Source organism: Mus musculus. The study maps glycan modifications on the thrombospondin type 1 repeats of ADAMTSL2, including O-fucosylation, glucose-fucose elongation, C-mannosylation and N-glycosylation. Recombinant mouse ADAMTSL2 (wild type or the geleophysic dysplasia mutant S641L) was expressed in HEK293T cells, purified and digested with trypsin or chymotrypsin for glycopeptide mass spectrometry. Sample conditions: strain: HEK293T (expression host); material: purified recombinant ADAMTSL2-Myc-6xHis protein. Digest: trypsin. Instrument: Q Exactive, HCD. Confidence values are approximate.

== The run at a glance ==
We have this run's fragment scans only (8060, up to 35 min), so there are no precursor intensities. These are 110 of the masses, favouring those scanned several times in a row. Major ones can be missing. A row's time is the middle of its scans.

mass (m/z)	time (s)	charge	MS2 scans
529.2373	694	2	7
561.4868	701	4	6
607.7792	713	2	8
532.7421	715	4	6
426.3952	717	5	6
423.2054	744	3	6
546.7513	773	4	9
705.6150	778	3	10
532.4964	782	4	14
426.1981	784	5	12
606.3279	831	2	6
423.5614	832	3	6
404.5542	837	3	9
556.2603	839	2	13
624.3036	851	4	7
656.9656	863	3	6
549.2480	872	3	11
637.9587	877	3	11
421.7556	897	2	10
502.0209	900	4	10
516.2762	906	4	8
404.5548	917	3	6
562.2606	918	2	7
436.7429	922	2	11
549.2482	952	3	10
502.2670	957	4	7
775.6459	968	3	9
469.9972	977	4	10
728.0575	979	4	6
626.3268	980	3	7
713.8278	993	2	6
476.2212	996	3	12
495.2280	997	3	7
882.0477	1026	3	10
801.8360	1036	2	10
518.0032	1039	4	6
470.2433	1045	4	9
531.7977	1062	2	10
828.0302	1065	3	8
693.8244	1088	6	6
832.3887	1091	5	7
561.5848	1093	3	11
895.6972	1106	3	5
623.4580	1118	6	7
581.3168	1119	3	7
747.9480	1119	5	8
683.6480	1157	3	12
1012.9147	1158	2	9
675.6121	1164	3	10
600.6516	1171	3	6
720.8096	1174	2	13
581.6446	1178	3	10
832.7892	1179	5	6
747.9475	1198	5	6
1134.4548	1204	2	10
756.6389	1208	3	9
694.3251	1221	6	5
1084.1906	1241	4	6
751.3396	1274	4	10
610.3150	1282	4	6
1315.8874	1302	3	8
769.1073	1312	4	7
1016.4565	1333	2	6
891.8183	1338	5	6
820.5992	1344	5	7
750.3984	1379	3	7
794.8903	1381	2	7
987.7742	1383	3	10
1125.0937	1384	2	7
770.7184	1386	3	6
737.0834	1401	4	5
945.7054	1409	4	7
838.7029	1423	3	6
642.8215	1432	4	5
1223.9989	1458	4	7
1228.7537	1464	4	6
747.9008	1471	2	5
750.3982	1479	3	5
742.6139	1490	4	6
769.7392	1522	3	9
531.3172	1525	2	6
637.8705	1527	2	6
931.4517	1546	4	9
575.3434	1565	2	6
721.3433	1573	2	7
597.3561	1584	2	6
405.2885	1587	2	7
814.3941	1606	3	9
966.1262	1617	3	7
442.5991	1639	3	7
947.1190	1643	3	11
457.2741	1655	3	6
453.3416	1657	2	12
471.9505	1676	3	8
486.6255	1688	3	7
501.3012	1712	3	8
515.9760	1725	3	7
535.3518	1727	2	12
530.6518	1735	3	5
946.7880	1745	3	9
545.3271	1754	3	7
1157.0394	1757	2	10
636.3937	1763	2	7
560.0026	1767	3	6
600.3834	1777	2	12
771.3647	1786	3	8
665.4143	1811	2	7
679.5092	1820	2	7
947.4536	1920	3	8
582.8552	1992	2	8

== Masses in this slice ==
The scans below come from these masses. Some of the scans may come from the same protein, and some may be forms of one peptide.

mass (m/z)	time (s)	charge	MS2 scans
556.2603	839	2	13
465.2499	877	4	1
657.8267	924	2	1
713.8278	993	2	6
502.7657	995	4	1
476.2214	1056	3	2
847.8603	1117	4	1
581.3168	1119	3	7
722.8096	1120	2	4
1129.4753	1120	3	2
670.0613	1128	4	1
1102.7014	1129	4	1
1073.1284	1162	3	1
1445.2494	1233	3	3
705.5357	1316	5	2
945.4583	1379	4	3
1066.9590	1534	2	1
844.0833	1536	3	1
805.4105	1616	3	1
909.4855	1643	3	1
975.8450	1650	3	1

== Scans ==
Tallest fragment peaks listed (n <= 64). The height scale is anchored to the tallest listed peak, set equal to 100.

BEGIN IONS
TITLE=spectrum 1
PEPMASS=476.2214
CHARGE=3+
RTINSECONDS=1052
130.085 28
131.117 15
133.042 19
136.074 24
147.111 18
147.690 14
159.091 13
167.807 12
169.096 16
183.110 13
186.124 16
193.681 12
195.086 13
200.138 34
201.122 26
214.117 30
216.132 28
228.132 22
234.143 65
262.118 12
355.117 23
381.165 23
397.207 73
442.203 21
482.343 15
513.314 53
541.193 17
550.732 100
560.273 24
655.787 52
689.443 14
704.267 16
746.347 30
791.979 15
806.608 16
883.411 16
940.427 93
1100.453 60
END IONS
Fragment matches: 130.09 y1-NH3+, 133.04 imm. C(cam), 136.07 imm. Y, 147.11 y1+, 159.09 imm. W, 186.12 a2+, 195.09 int GH, 200.14 int NL-CO, 214.12 b2+, 216.13 y2-H2O+, 228.13 int NL, 234.14 y2+, 355.12 int C[Carbamidomethyl]GH, 381.17 int GHW, 397.21 y3+, 442.20 y6++, 541.19 int C[Carbamidomethyl]GHW, 550.73 y8++, 560.27 y4+, 655.79 y10-NH3++, 746.35 y5+, 883.41 y6+, 940.43 y7+, 1100.45 y8+
Leading candidate: VNLC[Carbamidomethyl]GHWYYSK, probability 99%
From: ADAMTS-like protein 2 (Adamtsl2, Q7TSK7)

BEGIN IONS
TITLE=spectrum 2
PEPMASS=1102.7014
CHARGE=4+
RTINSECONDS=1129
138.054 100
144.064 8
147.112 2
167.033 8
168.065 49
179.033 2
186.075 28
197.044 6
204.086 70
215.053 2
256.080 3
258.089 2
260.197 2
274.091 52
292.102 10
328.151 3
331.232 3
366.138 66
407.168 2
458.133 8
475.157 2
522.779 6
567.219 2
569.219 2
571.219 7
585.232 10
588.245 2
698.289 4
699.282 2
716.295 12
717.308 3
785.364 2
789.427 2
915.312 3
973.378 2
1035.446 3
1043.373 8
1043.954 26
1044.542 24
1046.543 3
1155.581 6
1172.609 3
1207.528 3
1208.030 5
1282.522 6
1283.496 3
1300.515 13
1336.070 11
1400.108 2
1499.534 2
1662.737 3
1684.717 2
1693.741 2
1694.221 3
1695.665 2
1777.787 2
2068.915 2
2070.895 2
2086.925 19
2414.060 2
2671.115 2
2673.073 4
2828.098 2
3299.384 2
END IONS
Fragment matches: 138.05 ox HexNAc fragment, 144.06 ox HexNAc fragment, 147.11 y1+, 168.07 ox HexNAc-2H2O, 186.08 ox HexNAc-H2O, 204.09 ox HexNAc, 258.09 int PC[Carbamidomethyl], 260.20 y2+, 274.09 ox NeuAc-H2O, 292.10 ox NeuAc, 328.15 int PTE, 331.23 y3+, 366.14 ox HexHexNAc, 458.13 b4-NH3+, 475.16 b4+, 522.78 y10++, 571.22 b5-NH3+, 585.23 int PC[Carbamidomethyl]PTE, 588.25 b5+, 698.29 b6-H2O+, 699.28 b6-NH3+, 716.30 b6+, 789.43 y7+, 973.38 b8+, 1035.45 y19-NH3++, 1043.95 y19++, 1044.54 y10+, 1155.58 y11-NH3+, 1172.61 y11+, 1207.53 y22++, 1208.03 y22++ isotope, 1282.52 b11-H2O+, 1283.50 b11-NH3+, 1300.52 b11+, 1336.07 y24++, 1400.11 y25++, 1662.74 y15+, 1693.74 Y0++, 1777.79 y16+, 2068.92 y19-H2O+, 2086.93 y19+, 2414.06 y22+, 2671.12 y24+
Leading candidate: QAC[Carbamidomethyl]DLQPC[Carbamidomethyl]PTEPPDDSC[Carbamidomethyl]QDQPGTNC[Carbamidomethyl]ALAIK and O-linked sugar of composition HexNAc2Hex2NeuAc1 (+1021.360 Da), position not fixed by the fragments, probability 90%
From: ADAMTS-like protein 2 (Adamtsl2, Q7TSK7)

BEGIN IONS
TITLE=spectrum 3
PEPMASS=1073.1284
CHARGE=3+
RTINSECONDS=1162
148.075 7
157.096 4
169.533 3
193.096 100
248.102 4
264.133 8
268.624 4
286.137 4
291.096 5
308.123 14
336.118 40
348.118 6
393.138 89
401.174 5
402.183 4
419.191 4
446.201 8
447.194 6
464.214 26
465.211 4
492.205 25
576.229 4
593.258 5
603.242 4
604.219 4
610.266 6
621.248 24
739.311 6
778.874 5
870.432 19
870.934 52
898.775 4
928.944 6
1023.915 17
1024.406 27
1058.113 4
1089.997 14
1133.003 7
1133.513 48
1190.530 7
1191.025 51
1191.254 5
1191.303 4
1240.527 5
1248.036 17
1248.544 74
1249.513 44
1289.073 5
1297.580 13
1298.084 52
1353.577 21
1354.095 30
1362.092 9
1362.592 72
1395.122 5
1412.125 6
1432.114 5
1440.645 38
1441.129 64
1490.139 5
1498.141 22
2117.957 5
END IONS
Fragment matches: no assignments
Leading candidate: no reliable match

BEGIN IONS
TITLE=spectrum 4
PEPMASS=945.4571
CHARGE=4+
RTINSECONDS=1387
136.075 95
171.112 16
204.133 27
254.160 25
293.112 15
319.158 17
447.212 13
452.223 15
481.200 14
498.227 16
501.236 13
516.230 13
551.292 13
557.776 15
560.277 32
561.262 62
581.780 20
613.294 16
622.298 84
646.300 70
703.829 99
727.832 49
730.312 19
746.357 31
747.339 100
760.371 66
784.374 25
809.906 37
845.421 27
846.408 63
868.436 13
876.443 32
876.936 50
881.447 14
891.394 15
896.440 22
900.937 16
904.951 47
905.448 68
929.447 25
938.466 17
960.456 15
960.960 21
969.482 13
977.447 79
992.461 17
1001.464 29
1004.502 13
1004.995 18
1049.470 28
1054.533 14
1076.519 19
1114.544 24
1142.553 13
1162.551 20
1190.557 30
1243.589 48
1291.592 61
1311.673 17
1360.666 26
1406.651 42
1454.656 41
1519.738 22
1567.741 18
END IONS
Fragment matches: 136.08 imm. Y, 452.22 b5-H2O+, 929.45 y17++, 1142.55 y21++, 1519.74 b29++
Leading candidate: NGVQAMVEFDSVQSAQRAKASLNGADIYSGC[Carbamidomethyl]C[Carbamidomethyl]TLK picked at isotope +3, probability 35% or N[Deamidated]GVQAMVEFDSVQSAQRAKASLNGADIYSGC[Carbamidomethyl]C[Carbamidomethyl]TLK picked at isotope +2, probability 10% or none of these, probability 55%
From: Heterogeneous nuclear ribonucleoprotein L (Hnrnpl, Q8R081), if the peptide is right

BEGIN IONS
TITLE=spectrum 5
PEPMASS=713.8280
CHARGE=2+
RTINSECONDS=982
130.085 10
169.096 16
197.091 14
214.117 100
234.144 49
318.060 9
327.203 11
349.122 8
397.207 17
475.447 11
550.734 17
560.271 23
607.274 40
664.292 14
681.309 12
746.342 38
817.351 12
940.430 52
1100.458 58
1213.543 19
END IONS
Same neutral mass as scan 1, at another charge. The peaks in common include scan 1's b2+, y2+, y3+, y4+, y5+, y7+, y8+ and y8++.
Fragment matches: 130.09 y1-NH3+, 197.09 b2-NH3+, 214.12 b2+, 234.14 y2+, 327.20 b3+, 397.21 y3+, 550.73 y8++, 560.27 y4+, 607.27 y9++, 664.29 y10++, 681.31 b6+, 746.34 y5+, 940.43 y7+, 1100.46 y8+, 1213.54 y9+
Leading candidate: VNLC[Carbamidomethyl]GHWYYSK, probability 99%
From: ADAMTS-like protein 2 (Adamtsl2, Q7TSK7)

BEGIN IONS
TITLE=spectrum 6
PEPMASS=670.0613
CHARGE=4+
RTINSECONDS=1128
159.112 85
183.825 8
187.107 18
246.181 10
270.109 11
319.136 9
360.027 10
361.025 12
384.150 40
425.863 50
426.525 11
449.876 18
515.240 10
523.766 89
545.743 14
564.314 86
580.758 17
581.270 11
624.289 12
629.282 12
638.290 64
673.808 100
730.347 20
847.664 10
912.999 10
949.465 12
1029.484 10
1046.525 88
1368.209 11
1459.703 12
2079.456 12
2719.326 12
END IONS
Fragment matches: no assignments
Leading candidate: no reliable match

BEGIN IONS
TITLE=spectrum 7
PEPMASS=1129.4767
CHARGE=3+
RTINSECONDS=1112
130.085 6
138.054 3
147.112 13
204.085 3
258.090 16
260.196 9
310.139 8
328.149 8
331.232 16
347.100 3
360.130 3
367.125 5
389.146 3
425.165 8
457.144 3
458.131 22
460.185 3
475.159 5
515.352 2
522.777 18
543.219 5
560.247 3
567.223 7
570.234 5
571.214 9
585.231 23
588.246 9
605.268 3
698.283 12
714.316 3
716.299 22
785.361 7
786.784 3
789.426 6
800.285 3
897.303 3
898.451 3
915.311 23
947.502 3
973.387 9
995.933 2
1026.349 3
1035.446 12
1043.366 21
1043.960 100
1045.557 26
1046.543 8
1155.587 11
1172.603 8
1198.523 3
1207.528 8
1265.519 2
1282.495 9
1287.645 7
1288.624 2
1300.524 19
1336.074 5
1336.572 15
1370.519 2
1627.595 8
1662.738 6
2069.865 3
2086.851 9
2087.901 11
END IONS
Fragment matches: 130.09 y1-NH3+, 147.11 y1+, 258.09 int PC[Carbamidomethyl], 260.20 y2+, 310.14 int PPD, 328.15 int PTE, 331.23 y3+, 347.10 int AC[Carbamidomethyl]D, 360.13 b3+, 389.15 int C[Carbamidomethyl]DL, 425.17 int PPDD, 457.14 b4-H2O+, 458.13 b4-NH3+, 460.19 int AC[Carbamidomethyl]DL, 475.16 b4+, 515.35 y5+, 522.78 y10++, 560.25 a5+, 570.23 b5-H2O+, 571.21 b5-NH3+, 585.23 int PC[Carbamidomethyl]PTE, 588.25 b5+, 698.28 b6-H2O+, 716.30 b6+, 789.43 y7+, 947.50 y9+, 973.39 b8+, 1035.45 y19-NH3++, 1043.96 y19++, 1155.59 y11-NH3+, 1172.60 y11+, 1198.52 y22-H2O++, 1207.53 y22++, 1300.52 b11+, 1336.07 y24++, 1336.57 y24++ isotope, 1662.74 y15+, 2069.87 y19-NH3+
Leading candidate: QAC[Carbamidomethyl]DLQPC[Carbamidomethyl]PTEPPDDSC[Carbamidomethyl]QDQPGTNC[Carbamidomethyl]ALAIK, probability 99%
From: ADAMTS-like protein 2 (Adamtsl2, Q7TSK7)

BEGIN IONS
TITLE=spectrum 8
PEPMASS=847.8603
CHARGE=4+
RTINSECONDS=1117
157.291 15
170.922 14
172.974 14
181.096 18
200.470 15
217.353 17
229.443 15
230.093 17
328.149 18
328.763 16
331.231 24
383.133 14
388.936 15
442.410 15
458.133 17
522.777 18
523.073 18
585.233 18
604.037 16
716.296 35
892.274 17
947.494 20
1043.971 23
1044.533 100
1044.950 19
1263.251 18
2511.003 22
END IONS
Fragment matches: 328.15 int PTE, 331.23 y3+, 458.13 b4-NH3+, 522.78 y10++, 585.23 int PC[Carbamidomethyl]PTE, 716.30 b6+, 947.49 y9+, 1043.97 y19++, 1044.53 y10+
Leading candidate: QAC[Carbamidomethyl]DLQPC[Carbamidomethyl]PTEPPDDSC[Carbamidomethyl]QDQPGTNC[Carbamidomethyl]ALAIK picked at isotope +2, probability 55% or none of these, probability 45%
From: ADAMTS-like protein 2 (Adamtsl2, Q7TSK7), if the peptide is right

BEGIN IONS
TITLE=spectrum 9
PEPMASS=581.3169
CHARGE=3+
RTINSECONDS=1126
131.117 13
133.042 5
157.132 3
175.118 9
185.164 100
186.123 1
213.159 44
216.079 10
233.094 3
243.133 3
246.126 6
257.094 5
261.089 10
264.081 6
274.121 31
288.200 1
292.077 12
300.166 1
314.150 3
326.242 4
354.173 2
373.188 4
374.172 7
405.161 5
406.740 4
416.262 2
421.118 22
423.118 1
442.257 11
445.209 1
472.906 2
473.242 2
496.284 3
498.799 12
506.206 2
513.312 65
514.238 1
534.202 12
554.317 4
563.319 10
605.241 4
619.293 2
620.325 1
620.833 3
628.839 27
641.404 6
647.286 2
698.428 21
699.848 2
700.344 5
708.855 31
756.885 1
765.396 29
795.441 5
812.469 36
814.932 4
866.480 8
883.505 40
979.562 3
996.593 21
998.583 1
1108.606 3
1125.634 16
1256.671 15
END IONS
Fragment matches: 133.04 imm. C(cam), 175.12 y1+, 185.16 a2+, 186.12 int GK, 213.16 b2+, 233.09 int ME-CO, 243.13 int EL, 246.13 int LC[Carbamidomethyl]-CO, 261.09 int ME, 264.08 int C[Carbamidomethyl]M-CO, 274.12 int LC[Carbamidomethyl], 288.20 y2+, 292.08 int C[Carbamidomethyl]M, 300.17 int NGK, 326.24 b3+, 373.19 int VLC[Carbamidomethyl], 374.17 int MEL, 405.16 int LC[Carbamidomethyl]M, 406.74 y7++, 416.26 y3+, 421.12 int C[Carbamidomethyl]ME, 442.26 y8++, 445.21 int MELA, 472.91 y12+++, 473.24 y12+++ isotope, 496.28 y4-NH3+, 498.80 y9++, 513.31 y4+, 534.20 int LC[Carbamidomethyl]ME, 554.32 y10-H2O++, 563.32 y10++, 620.33 y11-NH3++, 628.84 y11++, 641.40 y5+, 698.43 y6+, 699.85 y12-H2O++, 700.34 y12-NH3++, 708.86 y12++, 756.89 y13-NH3++, 765.40 y13++, 795.44 y7-NH3+, 812.47 y7+, 814.93 y14++, 866.48 y8-NH3+, 883.51 y8+, 979.56 y9-NH3+, 996.59 y9+, 1108.61 y10-NH3+, 1125.63 y10+, 1256.67 y11+
Leading candidate: LVLC[Carbamidomethyl]MELANGKPQIR, probability 99%
From: ADAMTS-like protein 2 (Adamtsl2, Q7TSK7)

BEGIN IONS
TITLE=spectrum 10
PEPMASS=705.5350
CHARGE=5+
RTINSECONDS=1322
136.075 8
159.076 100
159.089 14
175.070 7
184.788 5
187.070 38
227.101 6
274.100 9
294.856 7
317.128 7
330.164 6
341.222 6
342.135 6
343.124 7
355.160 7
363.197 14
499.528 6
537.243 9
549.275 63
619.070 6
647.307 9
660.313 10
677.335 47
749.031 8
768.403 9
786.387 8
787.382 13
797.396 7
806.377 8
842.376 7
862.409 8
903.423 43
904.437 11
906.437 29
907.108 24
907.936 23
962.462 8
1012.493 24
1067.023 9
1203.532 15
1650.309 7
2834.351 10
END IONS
Fragment matches: no assignments
Leading candidate: unknown

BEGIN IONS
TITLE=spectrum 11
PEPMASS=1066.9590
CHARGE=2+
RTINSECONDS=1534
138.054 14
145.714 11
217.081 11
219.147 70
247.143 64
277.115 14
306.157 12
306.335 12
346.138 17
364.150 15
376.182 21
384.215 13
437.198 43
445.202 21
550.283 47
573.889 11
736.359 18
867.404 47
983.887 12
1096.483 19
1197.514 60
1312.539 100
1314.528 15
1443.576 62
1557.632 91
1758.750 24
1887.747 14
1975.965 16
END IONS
Fragment matches: 217.08 int ES, 219.15 a2+, 247.14 b2+, 277.12 int FE, 306.16 y2+, 346.14 int FES-H2O, 364.15 int FES, 376.18 b3+, 437.20 y3+, 445.20 b4-H2O+, 550.28 y4+, 736.36 y5+, 867.40 y6+, 1096.48 y8+, 1197.51 y9+, 1312.54 y10+, 1443.58 y11+, 1557.63 y12+
Leading candidate: VFESINMDTNDMWLMMR, probability 99%

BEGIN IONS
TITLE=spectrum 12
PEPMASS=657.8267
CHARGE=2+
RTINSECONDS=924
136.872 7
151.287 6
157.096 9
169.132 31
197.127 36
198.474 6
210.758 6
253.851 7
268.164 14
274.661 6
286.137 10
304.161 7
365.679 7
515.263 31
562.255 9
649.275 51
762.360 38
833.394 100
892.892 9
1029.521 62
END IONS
Fragment matches: 157.10 b2+, 169.13 int PV-CO, 197.13 int PV, 268.16 int PVA, 286.14 b3+, 304.16 y2+, 515.26 y9++, 562.26 y4+, 649.28 y5+, 762.36 y6+, 833.39 y7+, 1029.52 y9+
Leading candidate: VGEPVALSEEER, probability 99%

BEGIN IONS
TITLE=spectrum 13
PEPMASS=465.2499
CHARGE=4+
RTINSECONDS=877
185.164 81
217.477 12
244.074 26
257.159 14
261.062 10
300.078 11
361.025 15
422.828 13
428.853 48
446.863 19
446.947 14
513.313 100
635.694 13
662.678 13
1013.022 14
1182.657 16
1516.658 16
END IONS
Fragment matches: no assignments
Leading candidate: none found

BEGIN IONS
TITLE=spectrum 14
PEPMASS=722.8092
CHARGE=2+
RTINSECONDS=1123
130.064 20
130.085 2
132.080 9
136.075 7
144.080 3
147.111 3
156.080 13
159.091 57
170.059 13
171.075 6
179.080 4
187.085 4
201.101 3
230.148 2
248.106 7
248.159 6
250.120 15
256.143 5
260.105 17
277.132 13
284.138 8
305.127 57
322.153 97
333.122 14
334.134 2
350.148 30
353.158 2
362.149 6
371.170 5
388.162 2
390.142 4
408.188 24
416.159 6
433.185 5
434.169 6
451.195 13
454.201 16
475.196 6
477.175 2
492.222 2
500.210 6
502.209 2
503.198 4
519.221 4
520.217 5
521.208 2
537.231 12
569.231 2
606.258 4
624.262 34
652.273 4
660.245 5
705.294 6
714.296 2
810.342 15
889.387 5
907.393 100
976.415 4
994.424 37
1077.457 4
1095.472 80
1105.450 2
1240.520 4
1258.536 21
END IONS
Fragment matches: 130.09 y1-NH3+, 136.08 imm. Y, 147.11 y1+, 159.09 imm. W, 230.15 y2-H2O+, 248.16 y2+, 256.14 int PW-CO, 284.14 int PW, 322.15 a2+, 350.15 b2+, 353.16 int SPW-H2O, 371.17 int SPW, 408.19 y3+, 433.19 b3-H2O+, 451.20 b3+, 454.20 y7++, 500.21 int PWSE, 519.22 y4-H2O+, 520.22 b4-H2O+, 537.23 y4+, 624.26 y5+, 660.25 int PWSEC[Carbamidomethyl], 714.30 precursor-NH3++, 810.34 y6+, 889.39 y7-H2O+, 907.39 y7+, 976.42 y8-H2O+, 994.42 y8+, 1077.46 y9-H2O+, 1095.47 y9+, 1240.52 y10-H2O+, 1258.54 y10+
Leading candidate: WYTSPWSEC[Carbamidomethyl]TK, probability 99%
From: ADAMTS-like protein 2 (Adamtsl2, Q7TSK7)

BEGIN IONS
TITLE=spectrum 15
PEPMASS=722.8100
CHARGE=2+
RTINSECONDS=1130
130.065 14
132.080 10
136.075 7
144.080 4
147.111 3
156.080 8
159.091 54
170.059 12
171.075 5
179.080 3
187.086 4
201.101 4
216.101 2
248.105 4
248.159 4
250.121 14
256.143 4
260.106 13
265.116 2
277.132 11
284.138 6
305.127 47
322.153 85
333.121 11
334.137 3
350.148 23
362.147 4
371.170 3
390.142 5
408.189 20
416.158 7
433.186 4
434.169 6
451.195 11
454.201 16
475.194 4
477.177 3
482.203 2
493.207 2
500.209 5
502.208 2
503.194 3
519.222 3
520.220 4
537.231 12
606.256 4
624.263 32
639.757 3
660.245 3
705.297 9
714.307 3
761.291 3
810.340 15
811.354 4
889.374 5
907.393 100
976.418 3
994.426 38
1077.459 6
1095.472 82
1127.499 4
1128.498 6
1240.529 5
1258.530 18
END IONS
Same precursor as scan 14 and at about the same time. Shared peaks include that scan's y4+, y5+, y6+, y7+, y7++, y8+, y9+ and y10+.
Fragment matches: 136.08 imm. Y, 147.11 y1+, 159.09 imm. W, 248.16 y2+, 256.14 int PW-CO, 265.12 int YT, 284.14 int PW, 322.15 a2+, 350.15 b2+, 371.17 int SPW, 408.19 y3+, 433.19 b3-H2O+, 451.20 b3+, 454.20 y7++, 500.21 int PWSE, 519.22 y4-H2O+, 520.22 b4-H2O+, 537.23 y4+, 606.26 y5-H2O+, 624.26 y5+, 660.25 int PWSEC[Carbamidomethyl], 761.29 int PWSEC[Carbamidomethyl]T, 810.34 y6+, 889.37 y7-H2O+, 907.39 y7+, 976.42 y8-H2O+, 994.43 y8+, 1077.46 y9-H2O+, 1095.47 y9+, 1240.53 y10-H2O+, 1258.53 y10+
Leading candidate: WYTSPWSEC[Carbamidomethyl]TK, probability 99%
From: ADAMTS-like protein 2 (Adamtsl2, Q7TSK7)

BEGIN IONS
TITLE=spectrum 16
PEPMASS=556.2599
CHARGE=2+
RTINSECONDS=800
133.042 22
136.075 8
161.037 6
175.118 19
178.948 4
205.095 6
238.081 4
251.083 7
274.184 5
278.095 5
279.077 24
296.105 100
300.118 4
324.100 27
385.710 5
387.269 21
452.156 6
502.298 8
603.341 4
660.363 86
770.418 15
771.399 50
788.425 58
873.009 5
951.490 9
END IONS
Fragment matches: 133.04 a1+, 136.08 imm. Y, 175.12 y1+, 274.18 y2+, 296.11 a2+, 324.10 b2+, 385.71 y7-H2O++, 387.27 y3+, 452.16 b3+, 502.30 y4+, 603.34 y5+, 660.36 y6+, 770.42 y7-H2O+, 771.40 y7-NH3+, 788.43 y7+, 951.49 y8+
Leading candidate: C[Carbamidomethyl]YQGTDIVR, probability 99%
From: ADAMTS-like protein 2 (Adamtsl2, Q7TSK7)

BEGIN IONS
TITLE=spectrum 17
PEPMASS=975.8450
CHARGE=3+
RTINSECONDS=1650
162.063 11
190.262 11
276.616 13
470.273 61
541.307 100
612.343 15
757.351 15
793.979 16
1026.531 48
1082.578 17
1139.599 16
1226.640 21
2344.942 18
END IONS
Fragment matches: 470.27 y4+, 541.31 y5+, 612.34 y6+, 757.35 b7+, 1026.53 y9+, 1082.58 b10+, 1139.60 b11+, 1226.64 y11+
Leading candidate: LLPDGC[Carbamidomethyl]TLIVGGEASTLSIWDLAAPTPR picked at isotope +2, probability 90%
From: Transducin-like enhancer protein 1 (Tle1, Q62440)

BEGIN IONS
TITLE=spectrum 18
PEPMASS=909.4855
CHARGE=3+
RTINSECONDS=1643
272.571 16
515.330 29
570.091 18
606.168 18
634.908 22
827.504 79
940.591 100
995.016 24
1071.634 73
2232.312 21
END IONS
Fragment matches: 515.33 y4+, 827.50 y7+, 940.59 y8+, 1071.63 y9+
Leading candidate: AEKPLFSSNPELDNLMIQAIQVLR, probability 60% or none of these, probability 40%
From: Homeobox protein Meis1 (Meis1, Q60954) (or a close relative), if the peptide is right

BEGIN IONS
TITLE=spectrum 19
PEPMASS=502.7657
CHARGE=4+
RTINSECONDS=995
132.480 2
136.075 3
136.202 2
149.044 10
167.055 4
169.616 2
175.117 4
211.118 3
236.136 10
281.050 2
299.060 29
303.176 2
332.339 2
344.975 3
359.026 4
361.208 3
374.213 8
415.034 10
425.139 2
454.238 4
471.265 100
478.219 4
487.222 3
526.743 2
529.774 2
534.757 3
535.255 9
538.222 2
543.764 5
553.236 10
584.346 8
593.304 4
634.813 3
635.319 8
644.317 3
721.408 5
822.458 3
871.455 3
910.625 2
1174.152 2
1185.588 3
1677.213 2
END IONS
Fragment matches: no assignments
Leading candidate: none found

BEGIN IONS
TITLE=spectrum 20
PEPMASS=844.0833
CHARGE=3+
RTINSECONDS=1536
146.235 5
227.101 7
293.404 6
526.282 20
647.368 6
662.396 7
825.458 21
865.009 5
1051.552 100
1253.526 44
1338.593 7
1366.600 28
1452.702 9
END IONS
Fragment matches: 227.10 int PE, 526.28 y8++, 647.37 b5+, 662.40 y5+, 825.46 y6+, 1051.55 y8+, 1253.53 b10+, 1366.60 b11+
Leading candidate: RVFIMDSC[Carbamidomethyl]DELIPEYLNFIR, probability 90%
From: Heat shock protein HSP 90-beta (Hsp90ab1, P11499)

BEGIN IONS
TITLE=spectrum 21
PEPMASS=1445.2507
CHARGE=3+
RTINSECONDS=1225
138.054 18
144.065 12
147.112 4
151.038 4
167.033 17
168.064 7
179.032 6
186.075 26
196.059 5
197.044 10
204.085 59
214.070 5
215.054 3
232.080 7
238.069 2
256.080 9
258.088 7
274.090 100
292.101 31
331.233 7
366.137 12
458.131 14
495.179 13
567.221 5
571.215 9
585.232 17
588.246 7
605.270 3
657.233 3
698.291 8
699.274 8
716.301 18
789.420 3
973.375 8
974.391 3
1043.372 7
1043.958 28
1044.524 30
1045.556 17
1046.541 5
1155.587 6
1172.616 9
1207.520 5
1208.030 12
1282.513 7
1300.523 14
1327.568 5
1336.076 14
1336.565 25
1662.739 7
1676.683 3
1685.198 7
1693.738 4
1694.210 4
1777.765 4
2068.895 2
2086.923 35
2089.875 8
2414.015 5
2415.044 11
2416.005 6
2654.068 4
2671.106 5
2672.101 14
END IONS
Fragment matches: no assignments
Leading candidate: unidentified

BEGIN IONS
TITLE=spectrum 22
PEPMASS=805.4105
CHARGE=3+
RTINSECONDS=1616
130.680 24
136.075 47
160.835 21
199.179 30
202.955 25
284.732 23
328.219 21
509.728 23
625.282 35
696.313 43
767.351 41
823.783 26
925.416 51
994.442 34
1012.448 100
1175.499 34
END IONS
Fragment matches: 136.08 imm. Y, 199.18 a2+, 328.22 b3+, 625.28 y5+, 696.31 y6+, 767.35 y7+, 925.42 y9+, 994.44 y10-H2O+, 1012.45 y10+, 1175.50 y11+
Leading candidate: LLTASLLIDGELYSGTAADFMGR, probability 90%
From: Semaphorin-3A (Sema3a, O08665)

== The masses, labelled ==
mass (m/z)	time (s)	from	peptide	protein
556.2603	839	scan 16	C[Carbamidomethyl]YQGTDIVR	Adamtsl2
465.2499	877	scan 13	unknown	-
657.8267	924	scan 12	VGEPVALSEEER	-
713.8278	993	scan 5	VNLC[Carbamidomethyl]GHWYYSK	Adamtsl2
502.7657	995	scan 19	unknown	-
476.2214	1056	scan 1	VNLC[Carbamidomethyl]GHWYYSK	Adamtsl2
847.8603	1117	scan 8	QAC[Carbamidomethyl]DLQPC[Carbamidomethyl]PTEPPDDSC[Carbamidomethyl]QDQPGTNC[Carbamidomethyl]ALAIK picked at isotope +2 (uncertain)	Adamtsl2, if the peptide is right
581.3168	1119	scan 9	LVLC[Carbamidomethyl]MELANGKPQIR	Adamtsl2
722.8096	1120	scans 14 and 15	WYTSPWSEC[Carbamidomethyl]TK	Adamtsl2
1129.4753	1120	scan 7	QAC[Carbamidomethyl]DLQPC[Carbamidomethyl]PTEPPDDSC[Carbamidomethyl]QDQPGTNC[Carbamidomethyl]ALAIK	Adamtsl2
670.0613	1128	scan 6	unknown	-
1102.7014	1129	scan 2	QAC[Carbamidomethyl]DLQPC[Carbamidomethyl]PTEPPDDSC[Carbamidomethyl]QDQPGTNC[Carbamidomethyl]ALAIK + O-linked sugar of composition HexNAc2Hex2NeuAc1 (+1021.360 Da) (site open)	Adamtsl2
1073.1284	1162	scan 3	unknown	-
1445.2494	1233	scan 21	unknown	-
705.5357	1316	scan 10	unknown	-
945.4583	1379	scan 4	NGVQAMVEFDSVQSAQRAKASLNGADIYSGC[Carbamidomethyl]C[Carbamidomethyl]TLK picked at isotope +3 (only a guess)	Hnrnpl, if the peptide is right
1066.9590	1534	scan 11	VFESINMDTNDMWLMMR	-
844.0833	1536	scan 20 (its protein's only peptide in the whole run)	RVFIMDSC[Carbamidomethyl]DELIPEYLNFIR	Hsp90ab1 (rests on one peptide)
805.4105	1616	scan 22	LLTASLLIDGELYSGTAADFMGR	Sema3a
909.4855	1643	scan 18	AEKPLFSSNPELDNLMIQAIQVLR (uncertain)	Meis1 (or a close relative), if the peptide is right
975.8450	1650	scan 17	LLPDGC[Carbamidomethyl]TLIVGGEASTLSIWDLAAPTPR picked at isotope +2	Tle1

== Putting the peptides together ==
- Scans 1, 2, 5, 7, 9, 14, 15 and 16: 5 peptides of ADAMTS-like protein 2 (Adamtsl2, Q7TSK7). These scans cover residues 824-838, 863-873, 886-894 and 906-946 of its 957 residues. Scan 8 may belong here too.